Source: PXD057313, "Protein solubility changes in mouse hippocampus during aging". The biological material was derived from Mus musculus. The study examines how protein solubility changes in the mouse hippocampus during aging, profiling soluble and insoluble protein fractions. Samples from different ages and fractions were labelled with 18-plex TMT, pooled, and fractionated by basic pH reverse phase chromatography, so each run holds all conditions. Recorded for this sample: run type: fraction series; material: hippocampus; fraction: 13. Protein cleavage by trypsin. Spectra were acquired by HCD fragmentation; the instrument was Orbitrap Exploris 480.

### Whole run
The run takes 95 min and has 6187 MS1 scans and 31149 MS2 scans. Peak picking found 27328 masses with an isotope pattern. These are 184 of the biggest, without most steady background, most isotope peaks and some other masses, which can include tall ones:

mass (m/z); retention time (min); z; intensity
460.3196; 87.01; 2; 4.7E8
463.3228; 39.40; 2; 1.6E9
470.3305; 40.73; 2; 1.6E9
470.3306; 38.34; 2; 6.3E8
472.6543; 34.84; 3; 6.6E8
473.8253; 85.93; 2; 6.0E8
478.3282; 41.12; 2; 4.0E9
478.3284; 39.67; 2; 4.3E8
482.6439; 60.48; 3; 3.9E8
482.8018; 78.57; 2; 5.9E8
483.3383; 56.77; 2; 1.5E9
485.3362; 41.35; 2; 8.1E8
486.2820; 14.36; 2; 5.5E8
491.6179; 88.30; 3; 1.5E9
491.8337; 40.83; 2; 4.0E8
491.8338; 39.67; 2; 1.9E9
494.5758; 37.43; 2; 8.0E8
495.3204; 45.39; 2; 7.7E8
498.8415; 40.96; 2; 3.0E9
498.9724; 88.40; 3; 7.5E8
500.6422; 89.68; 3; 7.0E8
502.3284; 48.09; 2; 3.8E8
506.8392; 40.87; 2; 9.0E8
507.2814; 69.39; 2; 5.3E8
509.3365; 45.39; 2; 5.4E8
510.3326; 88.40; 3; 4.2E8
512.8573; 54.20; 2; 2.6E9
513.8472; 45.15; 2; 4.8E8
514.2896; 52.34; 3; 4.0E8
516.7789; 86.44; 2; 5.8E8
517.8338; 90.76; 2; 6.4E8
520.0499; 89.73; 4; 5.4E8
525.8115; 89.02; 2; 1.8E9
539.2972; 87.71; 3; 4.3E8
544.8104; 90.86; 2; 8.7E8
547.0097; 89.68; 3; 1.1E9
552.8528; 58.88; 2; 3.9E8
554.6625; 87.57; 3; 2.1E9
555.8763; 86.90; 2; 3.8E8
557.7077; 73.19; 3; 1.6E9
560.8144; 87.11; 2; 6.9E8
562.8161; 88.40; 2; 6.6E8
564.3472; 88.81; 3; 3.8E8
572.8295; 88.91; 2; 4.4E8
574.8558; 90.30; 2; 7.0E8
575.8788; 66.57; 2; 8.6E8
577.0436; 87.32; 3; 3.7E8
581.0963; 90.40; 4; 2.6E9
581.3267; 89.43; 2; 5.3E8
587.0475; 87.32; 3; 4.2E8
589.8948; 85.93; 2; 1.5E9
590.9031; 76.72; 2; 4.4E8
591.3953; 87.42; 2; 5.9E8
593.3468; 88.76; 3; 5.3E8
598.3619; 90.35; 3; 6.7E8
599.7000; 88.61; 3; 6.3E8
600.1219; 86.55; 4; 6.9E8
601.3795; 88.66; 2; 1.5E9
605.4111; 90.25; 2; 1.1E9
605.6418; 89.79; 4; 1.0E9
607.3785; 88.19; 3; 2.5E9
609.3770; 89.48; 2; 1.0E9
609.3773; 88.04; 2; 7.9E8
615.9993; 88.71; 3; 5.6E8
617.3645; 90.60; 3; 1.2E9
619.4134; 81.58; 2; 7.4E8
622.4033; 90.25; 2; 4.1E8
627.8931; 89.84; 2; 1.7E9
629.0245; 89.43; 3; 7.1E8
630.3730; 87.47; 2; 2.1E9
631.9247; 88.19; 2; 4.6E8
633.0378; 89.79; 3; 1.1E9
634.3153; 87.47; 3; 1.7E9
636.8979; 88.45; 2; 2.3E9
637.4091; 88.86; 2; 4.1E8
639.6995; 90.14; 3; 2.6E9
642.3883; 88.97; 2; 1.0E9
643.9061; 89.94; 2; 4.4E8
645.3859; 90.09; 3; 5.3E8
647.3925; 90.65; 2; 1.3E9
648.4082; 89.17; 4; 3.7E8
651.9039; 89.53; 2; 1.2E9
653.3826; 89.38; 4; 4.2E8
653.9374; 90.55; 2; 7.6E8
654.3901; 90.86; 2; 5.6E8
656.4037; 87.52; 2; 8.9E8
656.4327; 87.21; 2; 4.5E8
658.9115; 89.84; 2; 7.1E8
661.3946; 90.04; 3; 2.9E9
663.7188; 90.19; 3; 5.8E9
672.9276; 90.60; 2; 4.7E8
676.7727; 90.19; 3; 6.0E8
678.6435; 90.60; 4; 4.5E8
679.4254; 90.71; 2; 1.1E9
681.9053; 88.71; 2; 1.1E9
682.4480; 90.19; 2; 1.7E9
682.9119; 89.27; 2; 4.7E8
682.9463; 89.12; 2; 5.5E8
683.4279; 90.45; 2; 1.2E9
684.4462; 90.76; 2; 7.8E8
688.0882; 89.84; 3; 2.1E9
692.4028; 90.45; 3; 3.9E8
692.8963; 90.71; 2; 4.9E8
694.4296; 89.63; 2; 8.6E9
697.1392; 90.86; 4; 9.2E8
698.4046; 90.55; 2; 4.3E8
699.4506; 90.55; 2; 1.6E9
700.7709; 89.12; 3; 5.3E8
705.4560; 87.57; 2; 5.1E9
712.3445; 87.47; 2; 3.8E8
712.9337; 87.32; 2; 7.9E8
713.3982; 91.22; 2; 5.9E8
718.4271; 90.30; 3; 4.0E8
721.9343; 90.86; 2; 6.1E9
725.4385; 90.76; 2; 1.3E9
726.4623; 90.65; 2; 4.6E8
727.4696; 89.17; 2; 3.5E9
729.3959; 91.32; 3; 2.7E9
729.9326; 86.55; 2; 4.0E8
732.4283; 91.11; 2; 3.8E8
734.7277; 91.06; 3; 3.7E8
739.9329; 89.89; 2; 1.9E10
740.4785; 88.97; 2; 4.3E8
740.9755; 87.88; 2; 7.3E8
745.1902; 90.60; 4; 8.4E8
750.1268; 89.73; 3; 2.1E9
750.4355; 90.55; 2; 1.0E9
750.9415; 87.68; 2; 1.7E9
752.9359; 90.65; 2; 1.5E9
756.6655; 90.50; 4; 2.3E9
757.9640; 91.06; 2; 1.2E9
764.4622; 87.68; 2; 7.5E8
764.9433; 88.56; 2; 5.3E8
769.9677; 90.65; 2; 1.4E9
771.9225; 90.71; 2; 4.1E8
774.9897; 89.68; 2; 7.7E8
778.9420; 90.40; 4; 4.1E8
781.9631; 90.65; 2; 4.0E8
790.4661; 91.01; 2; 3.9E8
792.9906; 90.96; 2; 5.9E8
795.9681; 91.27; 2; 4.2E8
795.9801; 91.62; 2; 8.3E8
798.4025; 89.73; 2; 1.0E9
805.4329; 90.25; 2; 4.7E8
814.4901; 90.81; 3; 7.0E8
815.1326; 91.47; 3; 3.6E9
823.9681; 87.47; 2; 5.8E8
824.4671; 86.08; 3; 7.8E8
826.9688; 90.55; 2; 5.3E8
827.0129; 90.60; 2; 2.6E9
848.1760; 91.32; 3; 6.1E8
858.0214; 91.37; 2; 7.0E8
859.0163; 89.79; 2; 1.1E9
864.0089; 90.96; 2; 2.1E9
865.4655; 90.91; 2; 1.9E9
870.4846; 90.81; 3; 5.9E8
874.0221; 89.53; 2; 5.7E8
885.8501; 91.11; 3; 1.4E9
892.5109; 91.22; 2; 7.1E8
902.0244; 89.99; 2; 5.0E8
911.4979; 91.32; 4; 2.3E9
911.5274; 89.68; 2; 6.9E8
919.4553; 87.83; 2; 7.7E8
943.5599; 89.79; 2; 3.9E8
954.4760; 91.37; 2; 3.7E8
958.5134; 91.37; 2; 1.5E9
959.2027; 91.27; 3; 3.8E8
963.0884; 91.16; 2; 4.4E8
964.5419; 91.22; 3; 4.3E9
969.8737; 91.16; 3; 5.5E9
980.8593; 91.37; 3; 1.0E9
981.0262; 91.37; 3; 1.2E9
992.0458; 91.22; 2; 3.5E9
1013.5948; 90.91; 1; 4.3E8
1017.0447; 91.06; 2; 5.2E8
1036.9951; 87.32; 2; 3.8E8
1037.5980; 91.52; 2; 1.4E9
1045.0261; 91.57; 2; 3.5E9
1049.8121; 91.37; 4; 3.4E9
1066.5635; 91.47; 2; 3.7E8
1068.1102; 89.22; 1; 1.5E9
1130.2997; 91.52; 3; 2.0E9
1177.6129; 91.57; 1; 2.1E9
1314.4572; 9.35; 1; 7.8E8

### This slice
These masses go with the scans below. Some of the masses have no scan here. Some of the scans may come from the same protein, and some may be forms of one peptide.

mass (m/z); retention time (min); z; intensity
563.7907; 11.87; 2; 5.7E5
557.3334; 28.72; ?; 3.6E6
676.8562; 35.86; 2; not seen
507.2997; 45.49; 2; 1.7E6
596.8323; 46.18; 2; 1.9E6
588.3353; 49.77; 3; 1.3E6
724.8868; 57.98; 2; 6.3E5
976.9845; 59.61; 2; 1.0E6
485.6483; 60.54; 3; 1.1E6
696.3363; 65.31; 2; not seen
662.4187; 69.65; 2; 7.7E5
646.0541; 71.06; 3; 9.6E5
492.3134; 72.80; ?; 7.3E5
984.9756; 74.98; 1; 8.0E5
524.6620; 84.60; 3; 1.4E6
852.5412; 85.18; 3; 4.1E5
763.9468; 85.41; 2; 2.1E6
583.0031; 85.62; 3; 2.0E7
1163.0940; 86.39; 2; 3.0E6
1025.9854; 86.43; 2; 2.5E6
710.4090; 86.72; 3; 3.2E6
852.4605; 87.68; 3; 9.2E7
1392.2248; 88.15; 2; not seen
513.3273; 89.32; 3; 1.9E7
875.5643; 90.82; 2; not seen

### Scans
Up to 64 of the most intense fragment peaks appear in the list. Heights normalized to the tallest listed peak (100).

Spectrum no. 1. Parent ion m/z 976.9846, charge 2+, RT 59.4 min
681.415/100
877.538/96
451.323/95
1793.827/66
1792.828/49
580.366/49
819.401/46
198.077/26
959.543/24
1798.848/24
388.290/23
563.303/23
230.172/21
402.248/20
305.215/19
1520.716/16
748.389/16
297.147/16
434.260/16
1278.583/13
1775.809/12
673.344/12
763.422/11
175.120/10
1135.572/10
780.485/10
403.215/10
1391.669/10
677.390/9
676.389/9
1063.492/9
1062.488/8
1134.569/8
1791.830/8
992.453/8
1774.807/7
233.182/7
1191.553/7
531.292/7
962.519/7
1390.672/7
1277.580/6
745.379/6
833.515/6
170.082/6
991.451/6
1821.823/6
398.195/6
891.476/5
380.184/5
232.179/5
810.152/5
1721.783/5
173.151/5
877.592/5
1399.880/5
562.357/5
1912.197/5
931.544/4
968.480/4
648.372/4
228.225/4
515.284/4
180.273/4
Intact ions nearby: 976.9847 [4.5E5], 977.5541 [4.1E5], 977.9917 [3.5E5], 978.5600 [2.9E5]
Rank 1: (+304.21)-EELSQAGDSSNEAVGR - confident, 99%
Ion assignments: y8 819.40, b2 563.30, y4 402.25, tag ion 305.22, b1 434.26, b4 763.42, y1 175.12, b8 isotope 1135.57, y14 isotope 1391.67, b3 676.39, y11 isotope 1063.49, y11 1062.49, b8 1134.57, y5 531.29, b6 962.52, y14 1390.67, y13 1277.58, y10 991.45, b5 891.48

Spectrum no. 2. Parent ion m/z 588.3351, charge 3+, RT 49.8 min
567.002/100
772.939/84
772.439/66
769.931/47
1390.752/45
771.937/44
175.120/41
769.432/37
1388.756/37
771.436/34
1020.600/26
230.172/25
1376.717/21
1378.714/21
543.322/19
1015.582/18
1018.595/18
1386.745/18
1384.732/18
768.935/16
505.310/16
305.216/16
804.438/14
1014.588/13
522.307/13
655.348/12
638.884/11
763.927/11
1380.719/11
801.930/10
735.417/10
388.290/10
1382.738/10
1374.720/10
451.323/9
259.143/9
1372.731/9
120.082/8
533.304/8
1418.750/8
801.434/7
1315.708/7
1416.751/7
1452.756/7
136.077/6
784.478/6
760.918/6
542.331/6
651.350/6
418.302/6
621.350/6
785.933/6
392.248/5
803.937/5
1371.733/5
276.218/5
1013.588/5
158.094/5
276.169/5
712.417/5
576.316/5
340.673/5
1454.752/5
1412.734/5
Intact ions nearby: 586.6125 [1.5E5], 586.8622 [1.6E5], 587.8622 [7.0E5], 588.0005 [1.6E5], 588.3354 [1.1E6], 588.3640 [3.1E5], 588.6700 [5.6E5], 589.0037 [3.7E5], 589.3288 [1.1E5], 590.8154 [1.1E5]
Rank 1: (+304.21)-GGNM(+15.99)K(+304.21)EVFTR - fairly confident, 90%
Ion assignments: precursor-CH4SO(3+) 567.00, y1 175.12, y9-NH3 1384.73, a3 505.31, tag ion 305.22, y4 522.31, b8-H2O(2+) 735.42, y2-NH3 259.14, imm F 120.08, b3 533.30, y6(2+) 542.33, y5 651.35, b6(2+) 621.35, b9-H2O(2+) 785.93, y1-NH3 158.09, y2 276.17

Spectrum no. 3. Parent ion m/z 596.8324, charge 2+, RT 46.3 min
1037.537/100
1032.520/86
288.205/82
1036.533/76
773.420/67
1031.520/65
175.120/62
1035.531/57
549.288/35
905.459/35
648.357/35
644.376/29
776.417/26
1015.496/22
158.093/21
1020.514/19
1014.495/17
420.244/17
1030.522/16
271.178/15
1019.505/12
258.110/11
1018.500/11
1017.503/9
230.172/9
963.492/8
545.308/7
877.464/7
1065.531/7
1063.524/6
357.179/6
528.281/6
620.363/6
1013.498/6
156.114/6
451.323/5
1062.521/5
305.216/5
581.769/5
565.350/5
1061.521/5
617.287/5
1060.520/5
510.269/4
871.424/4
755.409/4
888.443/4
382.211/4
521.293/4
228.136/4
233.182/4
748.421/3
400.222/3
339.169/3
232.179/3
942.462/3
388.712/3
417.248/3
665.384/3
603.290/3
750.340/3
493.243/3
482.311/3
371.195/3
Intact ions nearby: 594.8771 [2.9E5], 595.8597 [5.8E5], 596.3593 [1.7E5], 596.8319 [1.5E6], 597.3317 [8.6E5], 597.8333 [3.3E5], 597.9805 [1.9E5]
Rank 1: (+304.21)-DEVQELR - confident, 99%
Ion assignments: y2 288.21, y6 773.42, y1 175.12, b2 549.29, b5 905.46, b3 648.36, y5 644.38, b4 776.42, y1-NH3 158.09, b1 420.24, y2-NH3 271.18, internal-QE 258.11, y4 545.31, a5 877.46, internal-EVQ 357.18, y4-NH3 528.28, a3 620.36, tag ion 305.22, y6-H2O 755.41, a2 521.29, internal-VQ 228.14, a4 748.42, y3-NH3 400.22, internal-EVQ-H2O 339.17, y3 417.25, internal-QEL 371.20

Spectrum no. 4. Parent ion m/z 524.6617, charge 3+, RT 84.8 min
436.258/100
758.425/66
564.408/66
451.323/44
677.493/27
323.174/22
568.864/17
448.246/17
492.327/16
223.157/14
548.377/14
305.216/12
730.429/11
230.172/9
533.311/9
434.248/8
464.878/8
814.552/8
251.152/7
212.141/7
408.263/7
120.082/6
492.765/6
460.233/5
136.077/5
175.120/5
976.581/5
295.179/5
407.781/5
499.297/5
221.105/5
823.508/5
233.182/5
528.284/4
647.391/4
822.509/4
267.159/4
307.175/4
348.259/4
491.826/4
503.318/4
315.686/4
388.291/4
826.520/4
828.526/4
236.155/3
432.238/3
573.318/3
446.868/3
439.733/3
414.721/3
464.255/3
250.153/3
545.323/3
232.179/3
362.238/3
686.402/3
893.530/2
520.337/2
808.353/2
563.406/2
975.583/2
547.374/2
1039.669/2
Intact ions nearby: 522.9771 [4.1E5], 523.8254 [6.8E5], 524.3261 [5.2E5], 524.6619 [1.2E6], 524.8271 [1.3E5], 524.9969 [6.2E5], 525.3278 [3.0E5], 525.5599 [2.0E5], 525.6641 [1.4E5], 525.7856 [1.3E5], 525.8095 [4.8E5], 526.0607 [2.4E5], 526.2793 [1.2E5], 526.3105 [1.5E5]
Rank 1: (+304.21)-MPPQHIIK(+304.21) - confident, 99%
Ion assignments: b1 436.26, b4 758.43, y2 564.41, y1 451.32, y3 677.49, internal-PPQ 323.17, y7(2+) 568.86, b5(2+) 448.25, internal-HI-CO 223.16, tag ion 305.22, a4 730.43, b2 533.31, y4 814.55, internal-HI 251.15, a1 408.26, internal-PPQH 460.23, y4(2+) 407.78, internal-PPQHI 573.32, b5-NH3(2+) 439.73, internal-PPQHII 686.40, y6(2+) 520.34, y6 1039.67

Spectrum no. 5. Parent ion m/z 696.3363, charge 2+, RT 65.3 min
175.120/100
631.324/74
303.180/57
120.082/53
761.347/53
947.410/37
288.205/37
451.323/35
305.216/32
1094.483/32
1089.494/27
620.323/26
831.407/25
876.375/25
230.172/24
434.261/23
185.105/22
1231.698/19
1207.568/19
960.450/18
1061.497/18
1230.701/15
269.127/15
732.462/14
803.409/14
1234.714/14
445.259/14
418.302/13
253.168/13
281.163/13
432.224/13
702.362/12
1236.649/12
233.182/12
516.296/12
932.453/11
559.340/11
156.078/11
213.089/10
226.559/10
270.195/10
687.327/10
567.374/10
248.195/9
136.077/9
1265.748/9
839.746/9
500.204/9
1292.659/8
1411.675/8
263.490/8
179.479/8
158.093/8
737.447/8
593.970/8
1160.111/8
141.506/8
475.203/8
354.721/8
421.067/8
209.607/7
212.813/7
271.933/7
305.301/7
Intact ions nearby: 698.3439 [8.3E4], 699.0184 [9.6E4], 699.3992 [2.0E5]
Rank 1: (+304.21)-EHMEEEQR - fairly confident, 95%
Ion assignments: y1 175.12, y2 303.18, tag ion 305.22, b6 1089.49, b4 831.41, b1 434.26, b5 960.45, a6 1061.50, a4 803.41, y3 432.22, b3 702.36, a5 932.45, precursor-H2O(2+) 687.33, y1-NH3 158.09

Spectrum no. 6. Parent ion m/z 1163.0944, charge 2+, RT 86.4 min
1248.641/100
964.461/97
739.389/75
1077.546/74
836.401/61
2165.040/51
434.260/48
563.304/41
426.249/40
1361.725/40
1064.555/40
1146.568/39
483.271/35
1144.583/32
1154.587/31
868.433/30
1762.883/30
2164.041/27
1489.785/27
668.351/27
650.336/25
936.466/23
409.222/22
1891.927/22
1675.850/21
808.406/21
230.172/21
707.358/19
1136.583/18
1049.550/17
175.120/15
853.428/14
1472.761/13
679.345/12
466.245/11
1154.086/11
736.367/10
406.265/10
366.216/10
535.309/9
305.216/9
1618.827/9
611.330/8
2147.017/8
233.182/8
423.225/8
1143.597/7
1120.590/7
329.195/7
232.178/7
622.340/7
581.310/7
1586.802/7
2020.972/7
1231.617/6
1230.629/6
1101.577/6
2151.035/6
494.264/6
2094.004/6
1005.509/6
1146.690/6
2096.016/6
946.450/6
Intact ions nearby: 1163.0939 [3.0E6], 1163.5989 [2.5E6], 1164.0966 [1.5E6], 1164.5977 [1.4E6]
Rank 1: (+304.21)-EESGEQLSPPVEAGQGPPGR - confident, 99%
Ion assignments: y13 1248.64, b6 964.46, y8 739.39, b7 1077.55, b5 836.40, b1 434.26, b2 563.30, y4 426.25, y14 1361.73, y11 1064.56, b8-H2O 1146.57, y5 483.27, y12-NH3 1144.58, precursor-NH3(2+) 1154.59, y9 868.43, y18 1762.88, y15 1489.79, y7 668.35, b3 650.34, a6 936.47, y4-NH3 409.22, y19 1891.93, y17 1675.85, a5 808.41, b4 707.36, a7 1049.55, y1 175.12, y15-NH3 1472.76, y5-NH3 466.25, precursor-H2O(2+) 1154.09, a1 406.27, a2 535.31, tag ion 305.22, y16 1618.83, y6 611.33, internal-PPVE 423.23, y12-H2O 1143.60, y3 329.20, a3 622.34, y12(2+) 581.31, b12 1586.80, y13-NH3 1231.62, y13-H2O 1230.63, internal-PPVEA 494.26

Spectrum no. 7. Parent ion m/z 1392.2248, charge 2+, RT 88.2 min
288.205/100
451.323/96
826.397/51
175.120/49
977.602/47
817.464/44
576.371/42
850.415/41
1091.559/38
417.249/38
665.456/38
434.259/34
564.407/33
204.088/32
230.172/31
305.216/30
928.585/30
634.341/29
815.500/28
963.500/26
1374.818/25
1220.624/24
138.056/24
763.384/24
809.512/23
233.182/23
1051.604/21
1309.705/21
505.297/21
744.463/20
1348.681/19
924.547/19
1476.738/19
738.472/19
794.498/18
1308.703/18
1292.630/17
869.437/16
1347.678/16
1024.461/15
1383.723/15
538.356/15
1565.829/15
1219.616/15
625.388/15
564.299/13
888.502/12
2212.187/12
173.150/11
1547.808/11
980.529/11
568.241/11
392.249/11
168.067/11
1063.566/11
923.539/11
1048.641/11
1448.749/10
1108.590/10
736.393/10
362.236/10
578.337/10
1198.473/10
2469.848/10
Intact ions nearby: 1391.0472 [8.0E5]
Rank 1: (+304.21)-EAEESLQQQQQEQEETLK(+304.21) - confident, 99%
Ion assignments: y1 451.32, b5 850.42, b7 1091.56, y3 665.46, b1 434.26, y2 564.41, tag ion 305.22, b3 634.34, b6 963.50, b4 763.38, y6 1051.60, y8 isotope 1309.71, b2 505.30, b9 isotope 1348.68, y4 794.50, y8 1308.70, b9 1347.68, b8 1219.62, y10-NH3 1547.81, a7 1063.57, y5 923.54

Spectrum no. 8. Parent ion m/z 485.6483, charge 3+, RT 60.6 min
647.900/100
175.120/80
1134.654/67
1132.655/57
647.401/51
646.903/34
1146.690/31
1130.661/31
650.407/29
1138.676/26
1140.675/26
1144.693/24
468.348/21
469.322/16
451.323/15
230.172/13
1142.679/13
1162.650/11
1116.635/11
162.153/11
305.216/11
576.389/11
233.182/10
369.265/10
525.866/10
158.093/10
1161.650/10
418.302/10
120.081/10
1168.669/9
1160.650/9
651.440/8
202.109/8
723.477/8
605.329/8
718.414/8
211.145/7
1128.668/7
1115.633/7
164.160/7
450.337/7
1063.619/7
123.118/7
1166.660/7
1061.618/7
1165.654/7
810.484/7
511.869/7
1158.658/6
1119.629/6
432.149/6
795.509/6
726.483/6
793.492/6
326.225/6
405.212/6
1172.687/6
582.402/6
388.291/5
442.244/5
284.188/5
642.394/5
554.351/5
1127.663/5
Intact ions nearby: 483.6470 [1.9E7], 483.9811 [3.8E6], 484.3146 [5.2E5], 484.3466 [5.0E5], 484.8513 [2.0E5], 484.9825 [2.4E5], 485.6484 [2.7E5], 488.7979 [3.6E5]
Rank 1: (+304.21)-K(+304.21)ISITER - leaning, 80%; alternatively (+304.21)-K(+304.21)LSLTER - doubtful, 15%
Ion assignments, assuming the first: y1 175.12, b3(2+) 469.32, tag ion 305.22, b5(2+) 576.39, b1(2+) 369.27, b4(2+) 525.87, y1-NH3 158.09, y5 605.33, y6 718.41, y3 405.21

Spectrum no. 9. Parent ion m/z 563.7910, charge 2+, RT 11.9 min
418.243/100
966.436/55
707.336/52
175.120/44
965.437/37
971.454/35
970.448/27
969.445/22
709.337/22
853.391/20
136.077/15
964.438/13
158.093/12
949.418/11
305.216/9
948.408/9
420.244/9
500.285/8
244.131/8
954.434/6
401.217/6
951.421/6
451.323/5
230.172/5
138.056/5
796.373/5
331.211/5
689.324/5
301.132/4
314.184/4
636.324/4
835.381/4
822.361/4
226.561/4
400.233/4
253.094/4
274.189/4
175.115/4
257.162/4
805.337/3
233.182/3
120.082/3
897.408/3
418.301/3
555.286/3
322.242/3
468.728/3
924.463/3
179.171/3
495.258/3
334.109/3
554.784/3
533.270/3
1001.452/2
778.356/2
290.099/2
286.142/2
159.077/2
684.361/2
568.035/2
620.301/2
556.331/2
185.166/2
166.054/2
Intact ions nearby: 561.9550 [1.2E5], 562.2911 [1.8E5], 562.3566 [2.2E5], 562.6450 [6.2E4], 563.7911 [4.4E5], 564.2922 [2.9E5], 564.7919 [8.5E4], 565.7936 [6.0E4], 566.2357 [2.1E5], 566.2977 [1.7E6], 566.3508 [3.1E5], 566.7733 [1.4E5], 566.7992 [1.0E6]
Rank 1: (+304.21)-DSSDSGVR - confident, 99%
Ion assignments: y4 418.24, y7 707.34, y1 175.12, b4 709.34, b6 853.39, y1-NH3 158.09, tag ion 305.22, b1 420.24, internal-SGV 244.13, y4-NH3 401.22, b5 796.37, y3 331.21, y7-H2O 689.32, y3-NH3 314.18, b6-H2O 835.38, y4-H2O 400.23, y2 274.19, y2-NH3 257.16, precursor-H2O(2+) isotope 555.29, precursor-H2O(2+) 554.78, y5 533.27, b5-H2O 778.36, internal-SSD 290.10, y6 620.30

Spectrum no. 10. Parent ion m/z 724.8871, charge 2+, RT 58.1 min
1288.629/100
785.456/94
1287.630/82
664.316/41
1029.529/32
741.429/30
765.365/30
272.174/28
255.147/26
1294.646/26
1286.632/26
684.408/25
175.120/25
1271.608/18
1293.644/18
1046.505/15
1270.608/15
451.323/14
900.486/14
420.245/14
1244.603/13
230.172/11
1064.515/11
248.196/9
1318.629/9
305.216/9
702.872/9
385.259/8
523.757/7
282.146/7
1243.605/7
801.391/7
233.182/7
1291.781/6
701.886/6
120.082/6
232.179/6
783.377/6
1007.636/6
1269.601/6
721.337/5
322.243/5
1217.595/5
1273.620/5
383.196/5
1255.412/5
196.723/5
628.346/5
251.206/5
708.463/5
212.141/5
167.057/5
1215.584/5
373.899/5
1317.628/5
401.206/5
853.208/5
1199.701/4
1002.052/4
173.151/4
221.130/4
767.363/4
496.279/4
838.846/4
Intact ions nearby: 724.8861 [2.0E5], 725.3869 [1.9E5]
Rank 1: (+304.21)-DEDTPTTIPR - fairly confident, 95%
Ion assignments: y7 785.46, b3 664.32, y9 1029.53, b4 765.37, y2 272.17, y2-NH3 255.15, y6 684.41, y1 175.12, b7-H2O 1046.51, y8 900.49, b1 420.25, b7 1064.52, tag ion 305.22, y3 385.26, internal-TPTT 401.21

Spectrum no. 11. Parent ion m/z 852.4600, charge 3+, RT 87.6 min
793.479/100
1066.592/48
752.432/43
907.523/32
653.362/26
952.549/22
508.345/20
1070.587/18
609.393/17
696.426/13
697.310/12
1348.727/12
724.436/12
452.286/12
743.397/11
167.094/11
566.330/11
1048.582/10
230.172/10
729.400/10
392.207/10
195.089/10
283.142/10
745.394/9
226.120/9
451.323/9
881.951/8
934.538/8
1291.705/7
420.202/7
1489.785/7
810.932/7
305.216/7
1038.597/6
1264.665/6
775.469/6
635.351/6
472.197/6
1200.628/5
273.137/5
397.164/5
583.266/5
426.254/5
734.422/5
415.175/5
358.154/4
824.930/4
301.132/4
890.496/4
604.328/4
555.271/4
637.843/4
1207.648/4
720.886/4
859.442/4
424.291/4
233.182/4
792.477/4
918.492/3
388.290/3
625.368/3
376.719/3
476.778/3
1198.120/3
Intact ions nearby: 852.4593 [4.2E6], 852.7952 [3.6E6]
Rank 1: (+304.21)-FNSVVTNPQGHYNPSTGK(+304.21) - confident, 99%
Ion assignments: y5 793.48, b7 1066.59, b4 752.43, y6 907.52, b3 653.36, b6 952.55, y2 508.35, y7 1070.59, y3 609.39, y4 696.43, internal-PQGHYN 697.31, b10 1348.73, a4 724.44, b1 452.29, b11(2+) 743.40, internal-GH-CO 167.09, b2 566.33, b7-H2O 1048.58, internal-GH 195.09, internal-PQG 283.14, y11(2+) 745.39, internal-PQ 226.12, y1 451.32, b13(2+) 881.95, b6-H2O 934.54, b9 1291.71, internal-PQGH 420.20, y11 1489.79, tag ion 305.22, a7 1038.60, y9 1264.67, y5-H2O 775.47, b3-H2O 635.35, internal-GHYN 472.20, internal-HY-CO 273.14, internal-PQGHY 583.27, b4-H2O 734.42, internal-HYN 415.18, internal-GHY 358.15, b12(2+) 824.93, internal-HY 301.13, y6-NH3 890.50, y8(2+) 604.33, y8 1207.65, a1 424.29, a3 625.37

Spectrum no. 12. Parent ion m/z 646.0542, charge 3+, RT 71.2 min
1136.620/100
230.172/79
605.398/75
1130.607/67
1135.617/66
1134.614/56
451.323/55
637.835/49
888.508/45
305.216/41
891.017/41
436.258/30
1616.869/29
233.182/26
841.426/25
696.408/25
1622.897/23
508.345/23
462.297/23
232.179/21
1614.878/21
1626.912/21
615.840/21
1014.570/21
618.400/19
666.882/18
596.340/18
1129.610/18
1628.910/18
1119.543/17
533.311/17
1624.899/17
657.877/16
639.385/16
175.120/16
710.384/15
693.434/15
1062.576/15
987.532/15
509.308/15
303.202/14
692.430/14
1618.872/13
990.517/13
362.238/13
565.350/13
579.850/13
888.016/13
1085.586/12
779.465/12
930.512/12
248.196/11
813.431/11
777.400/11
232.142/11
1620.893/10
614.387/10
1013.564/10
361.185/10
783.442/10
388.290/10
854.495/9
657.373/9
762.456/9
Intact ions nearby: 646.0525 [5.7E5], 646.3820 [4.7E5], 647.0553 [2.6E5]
Rank 1: (+304.21)-K(+304.21)ADSFSSPGK(+304.21) - confident, 99%
Ion assignments: y3 605.40, y1 451.32, tag ion 305.22, y2 508.35, b3(2+) 462.30, y3(2+) 303.20, y4 692.43, y5 779.47, y7 1013.56, b7-H2O(2+) 657.37

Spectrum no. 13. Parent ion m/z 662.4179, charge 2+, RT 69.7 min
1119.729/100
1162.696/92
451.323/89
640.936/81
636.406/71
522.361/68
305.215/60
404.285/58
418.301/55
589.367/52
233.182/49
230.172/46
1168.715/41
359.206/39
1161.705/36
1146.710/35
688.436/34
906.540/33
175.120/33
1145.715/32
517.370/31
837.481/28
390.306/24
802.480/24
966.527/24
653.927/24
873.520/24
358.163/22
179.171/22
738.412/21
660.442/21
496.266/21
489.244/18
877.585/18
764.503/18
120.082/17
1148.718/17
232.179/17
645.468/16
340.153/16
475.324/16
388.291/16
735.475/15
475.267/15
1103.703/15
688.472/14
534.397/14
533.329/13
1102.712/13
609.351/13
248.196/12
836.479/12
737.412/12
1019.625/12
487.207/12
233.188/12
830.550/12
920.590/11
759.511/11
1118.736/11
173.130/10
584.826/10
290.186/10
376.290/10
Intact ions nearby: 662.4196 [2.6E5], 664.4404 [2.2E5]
Rank 1: (+304.21)-LGNVNAK(+304.21) - confident, 99%
Ion assignments: y1 451.32, y3 636.41, y2 522.36, tag ion 305.22, b1 418.30, b3 589.37, b4 688.44, y6 906.54, a1 390.31, b5 802.48, b6 873.52, a4 660.44, b2 475.32, y4 735.48

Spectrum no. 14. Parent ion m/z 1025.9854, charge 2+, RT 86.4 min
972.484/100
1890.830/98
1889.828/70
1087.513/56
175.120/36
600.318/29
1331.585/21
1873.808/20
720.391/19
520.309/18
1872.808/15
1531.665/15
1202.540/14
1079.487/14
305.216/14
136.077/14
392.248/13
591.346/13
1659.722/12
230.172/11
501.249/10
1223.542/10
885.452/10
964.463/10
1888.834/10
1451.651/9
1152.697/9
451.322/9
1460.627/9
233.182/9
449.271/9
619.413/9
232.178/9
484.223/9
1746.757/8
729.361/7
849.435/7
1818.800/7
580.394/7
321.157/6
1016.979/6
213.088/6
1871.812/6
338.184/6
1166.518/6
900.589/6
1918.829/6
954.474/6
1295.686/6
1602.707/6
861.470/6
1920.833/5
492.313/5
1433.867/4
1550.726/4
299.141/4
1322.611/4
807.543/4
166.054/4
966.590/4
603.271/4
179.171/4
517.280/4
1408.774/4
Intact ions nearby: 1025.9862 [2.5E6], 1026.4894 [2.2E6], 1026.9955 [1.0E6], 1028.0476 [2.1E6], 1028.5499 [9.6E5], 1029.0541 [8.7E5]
Rank 1: (+304.21)-SGAAEEDDSGVEVYYR - confident, 99%
Ion assignments: y8 972.48, y9 1087.51, y1 175.12, y4 600.32, y11 1331.59, b5 720.39, b3 520.31, y13 1531.67, y10 1202.54, b8 1079.49, tag ion 305.22, imm Y 136.08, b1 392.25, b4 591.35, y15 1659.72, y3 501.25, b10 1223.54, y7 885.45, b7 964.46, b12 1451.65, y12 1460.63, b2 449.27, y3-NH3 484.22, y5 729.36, b6 849.44, y2-NH3 321.16, precursor-H2O(2+) 1016.98, y2 338.18, b9 1166.52, y8-H2O 954.47, y14 1602.71, a3 492.31, b13 1550.73, b11 1322.61

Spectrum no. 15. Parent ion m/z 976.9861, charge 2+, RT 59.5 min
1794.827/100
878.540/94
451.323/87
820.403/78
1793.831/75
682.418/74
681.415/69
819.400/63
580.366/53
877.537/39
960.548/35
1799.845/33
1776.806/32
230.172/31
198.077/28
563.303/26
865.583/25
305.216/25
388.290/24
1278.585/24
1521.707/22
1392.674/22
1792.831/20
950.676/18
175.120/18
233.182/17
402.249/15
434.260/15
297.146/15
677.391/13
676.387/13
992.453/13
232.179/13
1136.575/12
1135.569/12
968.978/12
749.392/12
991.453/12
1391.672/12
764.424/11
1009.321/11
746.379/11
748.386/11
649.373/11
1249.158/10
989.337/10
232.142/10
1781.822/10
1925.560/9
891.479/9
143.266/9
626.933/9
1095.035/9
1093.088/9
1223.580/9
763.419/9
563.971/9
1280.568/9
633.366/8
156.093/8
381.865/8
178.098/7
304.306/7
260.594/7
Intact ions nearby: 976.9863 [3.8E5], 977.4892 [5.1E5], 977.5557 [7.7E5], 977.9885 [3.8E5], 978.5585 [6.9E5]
The same precursor as scan 1 and at about the same time. Recurring here: scan 1's b2, b3, b4, b5, y1, y4, y8 and y10.
Rank 1: (+304.21)-EELSQAGDSSNEAVGR - fairly confident, 90%
Ion assignments: y8 819.40, b2 563.30, tag ion 305.22, y1 175.12, y4 402.25, b1 434.26, b3 676.39, y10 isotope 992.45, y10 991.45, y2 232.14, b5 891.48, b4 763.42

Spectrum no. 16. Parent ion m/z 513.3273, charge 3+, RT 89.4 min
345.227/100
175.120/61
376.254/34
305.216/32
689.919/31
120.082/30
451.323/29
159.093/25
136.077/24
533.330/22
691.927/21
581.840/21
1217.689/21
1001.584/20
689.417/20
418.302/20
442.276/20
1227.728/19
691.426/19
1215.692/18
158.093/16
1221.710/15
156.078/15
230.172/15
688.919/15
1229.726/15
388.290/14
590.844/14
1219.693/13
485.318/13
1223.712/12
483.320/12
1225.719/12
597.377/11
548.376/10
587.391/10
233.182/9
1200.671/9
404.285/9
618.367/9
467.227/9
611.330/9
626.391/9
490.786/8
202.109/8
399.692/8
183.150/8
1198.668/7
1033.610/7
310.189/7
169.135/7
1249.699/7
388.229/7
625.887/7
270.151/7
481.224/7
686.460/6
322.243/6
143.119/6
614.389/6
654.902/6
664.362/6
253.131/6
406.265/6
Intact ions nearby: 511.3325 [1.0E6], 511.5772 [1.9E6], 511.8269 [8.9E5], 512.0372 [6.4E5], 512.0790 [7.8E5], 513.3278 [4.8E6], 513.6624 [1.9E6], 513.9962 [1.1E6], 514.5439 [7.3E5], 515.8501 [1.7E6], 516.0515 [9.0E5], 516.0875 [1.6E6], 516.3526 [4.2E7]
Rank 1: (+304.21)-LDK(+304.21)LDGLR - leaning, 75%
Ion assignments: y3 345.23, y1 175.12, tag ion 305.22, b2 533.33, b1 418.30, y1-NH3 158.09, b3(2+) 483.32, b5(2+) 597.38, b6(2+) isotope 626.39, b6(2+) 625.89

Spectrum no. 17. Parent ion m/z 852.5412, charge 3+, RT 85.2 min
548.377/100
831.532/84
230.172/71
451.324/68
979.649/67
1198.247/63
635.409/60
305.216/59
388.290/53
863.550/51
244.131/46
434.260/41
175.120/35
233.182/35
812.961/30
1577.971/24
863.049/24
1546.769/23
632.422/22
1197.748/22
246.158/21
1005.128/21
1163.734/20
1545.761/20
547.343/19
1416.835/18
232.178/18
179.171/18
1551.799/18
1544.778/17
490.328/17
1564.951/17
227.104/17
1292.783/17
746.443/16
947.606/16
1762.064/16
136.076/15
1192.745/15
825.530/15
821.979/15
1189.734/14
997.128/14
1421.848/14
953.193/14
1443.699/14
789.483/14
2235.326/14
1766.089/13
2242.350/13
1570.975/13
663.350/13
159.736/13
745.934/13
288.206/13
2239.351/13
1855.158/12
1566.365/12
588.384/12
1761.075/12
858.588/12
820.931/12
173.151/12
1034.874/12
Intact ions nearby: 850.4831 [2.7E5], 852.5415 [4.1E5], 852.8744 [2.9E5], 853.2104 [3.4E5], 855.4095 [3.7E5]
Rank 1: (+304.21)-EIK(+304.21)PSEK(+304.21)PVSPK(+304.21) - confident, 99%
Ion assignments: y2 548.38, y5 831.53, y1 451.32, b3 979.65, y3 635.41, tag ion 305.22, b1 434.26, b7(2+) 863.05, y6(2+) 632.42, b5 1163.73, b2 547.34, b3(2+) 490.33, b6 1292.78, internal-K(+304.21)PSE 746.44

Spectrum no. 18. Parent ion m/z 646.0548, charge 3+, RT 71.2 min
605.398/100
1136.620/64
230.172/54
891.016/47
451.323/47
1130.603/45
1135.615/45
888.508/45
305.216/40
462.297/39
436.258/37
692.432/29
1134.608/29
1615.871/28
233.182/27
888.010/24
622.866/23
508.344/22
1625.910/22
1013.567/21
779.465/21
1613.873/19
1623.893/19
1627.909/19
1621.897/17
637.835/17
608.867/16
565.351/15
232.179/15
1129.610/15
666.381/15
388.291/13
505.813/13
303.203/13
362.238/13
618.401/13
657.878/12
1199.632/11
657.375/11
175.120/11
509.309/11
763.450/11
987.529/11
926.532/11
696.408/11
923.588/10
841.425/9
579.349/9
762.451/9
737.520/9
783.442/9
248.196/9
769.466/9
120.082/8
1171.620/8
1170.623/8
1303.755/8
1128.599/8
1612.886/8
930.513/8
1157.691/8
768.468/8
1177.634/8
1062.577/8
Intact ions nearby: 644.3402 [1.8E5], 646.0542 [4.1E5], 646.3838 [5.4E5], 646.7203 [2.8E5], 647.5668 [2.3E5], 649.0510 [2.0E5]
The same precursor as scan 12 and at about the same time. The peaks in common include that scan's b3(2+), y1, y2, y3, y3(2+), y4, y5 and y7.
Rank 1: (+304.21)-K(+304.21)ADSFSSPGK(+304.21) - confident, 99%
Ion assignments: y3 605.40, y1 451.32, tag ion 305.22, b3(2+) 462.30, y4 692.43, b6(2+) 622.87, y2 508.34, y7 1013.57, y5 779.47, b7(2+) 666.38, b4(2+) 505.81, y3(2+) 303.20, b7-H2O(2+) isotope 657.88, y9 1199.63, b7-H2O(2+) 657.38, y6 926.53, b3 923.59, b5(2+) 579.35, b1 737.52, imm F 120.08, y8 1128.60, b5 1157.69

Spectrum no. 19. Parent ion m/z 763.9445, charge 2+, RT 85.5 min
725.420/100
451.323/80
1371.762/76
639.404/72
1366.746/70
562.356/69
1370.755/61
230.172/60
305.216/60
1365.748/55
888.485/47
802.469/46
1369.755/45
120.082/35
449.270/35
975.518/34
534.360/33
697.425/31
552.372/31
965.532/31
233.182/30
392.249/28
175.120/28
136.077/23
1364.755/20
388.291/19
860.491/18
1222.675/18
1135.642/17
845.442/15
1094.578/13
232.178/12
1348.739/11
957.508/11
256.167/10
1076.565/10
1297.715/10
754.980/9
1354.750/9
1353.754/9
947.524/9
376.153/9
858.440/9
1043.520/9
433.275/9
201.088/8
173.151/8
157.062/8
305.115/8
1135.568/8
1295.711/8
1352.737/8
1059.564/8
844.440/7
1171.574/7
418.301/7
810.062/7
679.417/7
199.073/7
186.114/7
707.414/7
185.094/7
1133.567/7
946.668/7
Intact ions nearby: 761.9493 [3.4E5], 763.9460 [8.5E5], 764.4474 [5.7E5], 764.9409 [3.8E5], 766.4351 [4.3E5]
Rank 1: (+304.21)-SGLYYSTK(+304.21) - confident, 99%
Ion assignments: b4 725.42, y1 451.32, y3 639.40, b3 562.36, tag ion 305.22, b5 888.49, y4 802.47, b2 449.27, b6 975.52, a3 534.36, a4 697.43, y2 552.37, y5 965.53, b1 392.25, imm Y 136.08, a5 860.49, y7 1135.64, b6-H2O 957.51, b7 1076.57, y5-H2O 947.52, b4-H2O 707.41

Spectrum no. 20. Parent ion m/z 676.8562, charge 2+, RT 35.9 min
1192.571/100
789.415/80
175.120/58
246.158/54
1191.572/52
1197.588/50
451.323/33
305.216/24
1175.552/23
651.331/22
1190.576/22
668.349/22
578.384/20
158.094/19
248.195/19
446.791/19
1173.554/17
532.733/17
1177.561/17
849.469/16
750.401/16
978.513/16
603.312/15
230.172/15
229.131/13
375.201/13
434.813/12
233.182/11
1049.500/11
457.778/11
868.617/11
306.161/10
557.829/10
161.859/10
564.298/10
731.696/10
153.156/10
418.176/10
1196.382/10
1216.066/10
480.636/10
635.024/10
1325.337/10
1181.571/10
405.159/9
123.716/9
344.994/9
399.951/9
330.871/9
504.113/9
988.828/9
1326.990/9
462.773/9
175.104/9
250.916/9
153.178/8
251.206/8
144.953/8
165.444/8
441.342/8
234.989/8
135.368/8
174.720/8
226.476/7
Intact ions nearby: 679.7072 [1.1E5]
Rank 1: (+304.21)-SGDSVVEEAR - confident, 99%
Ion assignments: y7 789.42, y1 175.12, y2 246.16, tag ion 305.22, b4 651.33, precursor-NH3(2+) 668.35, y1-NH3 158.09, b6 849.47, b5 750.40, b7 978.51, y5 603.31, y2-NH3 229.13, y3 375.20, b3 564.30

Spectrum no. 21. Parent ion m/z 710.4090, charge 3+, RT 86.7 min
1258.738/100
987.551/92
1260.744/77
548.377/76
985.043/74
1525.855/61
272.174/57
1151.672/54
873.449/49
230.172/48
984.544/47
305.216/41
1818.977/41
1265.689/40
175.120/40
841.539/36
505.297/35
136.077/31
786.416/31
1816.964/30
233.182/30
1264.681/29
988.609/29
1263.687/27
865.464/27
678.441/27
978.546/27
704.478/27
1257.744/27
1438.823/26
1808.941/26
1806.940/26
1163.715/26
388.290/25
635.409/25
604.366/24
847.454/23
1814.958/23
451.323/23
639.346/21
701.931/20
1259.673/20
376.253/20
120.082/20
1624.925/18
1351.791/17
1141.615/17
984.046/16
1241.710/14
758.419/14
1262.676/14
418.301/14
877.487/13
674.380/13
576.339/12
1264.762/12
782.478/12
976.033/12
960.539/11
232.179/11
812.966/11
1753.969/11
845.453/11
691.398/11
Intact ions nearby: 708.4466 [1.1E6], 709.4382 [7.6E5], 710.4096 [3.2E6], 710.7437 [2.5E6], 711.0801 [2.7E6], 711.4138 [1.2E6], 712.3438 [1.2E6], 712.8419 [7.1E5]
Rank 1: (+304.21)-AEVSSSIYFHK(+304.21)PR - confident, 99%
Ion assignments: y10 1525.86, y2 272.17, y6 1151.67, tag ion 305.22, y1 175.12, y4 841.54, b2 505.30, imm Y 136.08, y5 988.61, b6 865.46, b7 978.55, y3 704.48, y9 1438.82, b3 604.37, b6-H2O 847.45, b1 376.25, imm F 120.08, y11 1624.93, y8 1351.79, b8 1141.62, y12(2+) 877.49, y6(2+) 576.34, y7 1264.76, b7-H2O 960.54, y11(2+) 812.97, y12 1753.97, b4 691.40

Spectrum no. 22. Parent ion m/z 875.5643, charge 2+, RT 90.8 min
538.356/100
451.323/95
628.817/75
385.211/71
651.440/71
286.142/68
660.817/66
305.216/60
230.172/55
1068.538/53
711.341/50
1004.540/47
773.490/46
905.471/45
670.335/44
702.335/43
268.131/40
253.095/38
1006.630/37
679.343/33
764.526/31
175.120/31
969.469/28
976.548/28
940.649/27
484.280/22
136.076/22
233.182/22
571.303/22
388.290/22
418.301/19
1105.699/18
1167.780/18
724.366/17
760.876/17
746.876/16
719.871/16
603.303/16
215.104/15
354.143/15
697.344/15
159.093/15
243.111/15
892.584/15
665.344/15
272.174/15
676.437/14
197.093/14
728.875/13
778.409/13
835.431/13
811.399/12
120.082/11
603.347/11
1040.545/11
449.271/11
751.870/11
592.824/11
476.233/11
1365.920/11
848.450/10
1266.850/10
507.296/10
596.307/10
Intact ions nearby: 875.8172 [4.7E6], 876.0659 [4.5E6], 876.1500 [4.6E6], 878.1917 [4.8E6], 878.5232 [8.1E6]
Rank 1: (+42.01)-ATAVVVNIGK(+304.21)K(+304.21) - confident, 99%
Ion assignments: y1 451.32, b4 385.21, b3 286.14, tag ion 305.22, b3-H2O 268.13, y3 940.65, b5 484.28, y5 1167.78, b2 215.10, b2-H2O 197.09, y7 1365.92, y6 1266.85

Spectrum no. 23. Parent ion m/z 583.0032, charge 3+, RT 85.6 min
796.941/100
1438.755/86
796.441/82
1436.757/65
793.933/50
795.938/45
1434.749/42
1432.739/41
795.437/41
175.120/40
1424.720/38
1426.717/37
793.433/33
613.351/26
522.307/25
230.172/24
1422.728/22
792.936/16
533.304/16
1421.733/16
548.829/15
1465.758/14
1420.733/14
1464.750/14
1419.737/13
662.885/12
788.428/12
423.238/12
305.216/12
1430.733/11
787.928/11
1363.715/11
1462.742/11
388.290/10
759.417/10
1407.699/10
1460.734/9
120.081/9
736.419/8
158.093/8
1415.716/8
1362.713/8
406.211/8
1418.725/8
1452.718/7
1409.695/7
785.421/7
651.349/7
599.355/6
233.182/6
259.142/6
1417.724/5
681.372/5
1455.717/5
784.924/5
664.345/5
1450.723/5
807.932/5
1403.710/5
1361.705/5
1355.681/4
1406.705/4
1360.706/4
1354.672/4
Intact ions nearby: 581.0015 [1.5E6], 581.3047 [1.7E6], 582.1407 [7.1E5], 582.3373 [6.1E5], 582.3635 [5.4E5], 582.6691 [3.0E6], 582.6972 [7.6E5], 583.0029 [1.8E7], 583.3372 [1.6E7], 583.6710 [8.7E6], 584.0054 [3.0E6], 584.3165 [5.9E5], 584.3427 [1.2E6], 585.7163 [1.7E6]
Compared with scan 2, this peptide measures about 16.00 Da lighter. The peaks in common include that scan's b3, y1, y4 and y5. Shifted by that mass, divided by the ion's charge: that scan's b6(2+) to 613.35.
Rank 1: (+304.21)-GGNMK(+304.21)EVFTR - confident, 99%
Ion assignments: y1 175.12, b6(2+) 613.35, y4 522.31, b3 533.30, b5(2+) 548.83, b7(2+) 662.89, y3 423.24, tag ion 305.22, imm F 120.08, b8(2+) 736.42, y1-NH3 158.09, y3-NH3 406.21, y5 651.35, y2-NH3 259.14, b4 664.35

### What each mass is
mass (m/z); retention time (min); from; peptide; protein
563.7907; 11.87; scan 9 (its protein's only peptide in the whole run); (+304.21)-DSSDSGVR; Kidins220 (rests on one peptide)
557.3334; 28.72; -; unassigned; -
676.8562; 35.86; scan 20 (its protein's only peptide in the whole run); (+304.21)-SGDSVVEEAR; Dnmbp (rests on one peptide)
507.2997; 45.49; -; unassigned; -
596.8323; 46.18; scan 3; (+304.21)-DEVQELR; Arhgef7
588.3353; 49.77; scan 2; (+304.21)-GGNM(+15.99)K(+304.21)EVFTR; Ckb
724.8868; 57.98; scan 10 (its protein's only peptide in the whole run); (+304.21)-DEDTPTTIPR; Stox2 (rests on one peptide)
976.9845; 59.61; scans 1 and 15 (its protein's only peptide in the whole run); (+304.21)-EELSQAGDSSNEAVGR; Ankib1 (rests on one peptide)
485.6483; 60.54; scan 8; (+304.21)-K(+304.21)ISITER (I or L uncertain); Kank2 (or a close relative)
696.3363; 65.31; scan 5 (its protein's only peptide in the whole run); (+304.21)-EHMEEEQR; Gnptab (rests on one peptide)
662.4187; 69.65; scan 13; (+304.21)-LGNVNAK(+304.21); Kank2
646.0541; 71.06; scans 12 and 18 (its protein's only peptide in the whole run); (+304.21)-K(+304.21)ADSFSSPGK(+304.21); Bltp3a (rests on one peptide)
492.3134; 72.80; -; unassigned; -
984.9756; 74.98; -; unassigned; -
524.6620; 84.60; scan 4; (+304.21)-MPPQHIIK(+304.21); Nav1
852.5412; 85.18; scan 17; (+304.21)-EIK(+304.21)PSEK(+304.21)PVSPK(+304.21); Arhgef7
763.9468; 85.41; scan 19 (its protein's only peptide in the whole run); (+304.21)-SGLYYSTK(+304.21); Grb10 (or a close relative) (rests on one peptide)
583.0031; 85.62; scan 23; (+304.21)-GGNMK(+304.21)EVFTR; Ckb
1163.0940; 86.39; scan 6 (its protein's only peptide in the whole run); (+304.21)-EESGEQLSPPVEAGQGPPGR; Zbtb16 (rests on one peptide)
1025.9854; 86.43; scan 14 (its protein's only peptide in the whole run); (+304.21)-SGAAEEDDSGVEVYYR; Pdcd11 (rests on one peptide)
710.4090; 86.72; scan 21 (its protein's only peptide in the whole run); (+304.21)-AEVSSSIYFHK(+304.21)PR; Gpr37l1 (rests on one peptide)
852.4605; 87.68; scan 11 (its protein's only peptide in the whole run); (+304.21)-FNSVVTNPQGHYNPSTGK(+304.21); C1qc (rests on one peptide)
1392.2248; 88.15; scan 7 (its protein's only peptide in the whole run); (+304.21)-EAEESLQQQQQEQEETLK(+304.21); Gripap1 (rests on one peptide)
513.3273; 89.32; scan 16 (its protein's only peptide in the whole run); (+304.21)-LDK(+304.21)LDGLR (uncertain); Ylpm1, if the peptide is right (rests on one peptide)
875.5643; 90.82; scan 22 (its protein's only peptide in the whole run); (+42.01)-ATAVVVNIGK(+304.21)K(+304.21); Paics (rests on one peptide)

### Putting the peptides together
- Scans 3 and 17: 2 peptides of Rho guanine nucleotide exchange factor 7 (Arhgef7, Q9ES28). These scans cover residues 219-230 and 815-821 of its 862 residues.
- Scans 8 and 13: 2 peptides of KN motif and ankyrin repeat domain-containing protein 2 (Kank2, Q8BX02). These scans cover residues 406-412 and 720-726 of its 843 residues. 1 of the peptides could also come from a close relative.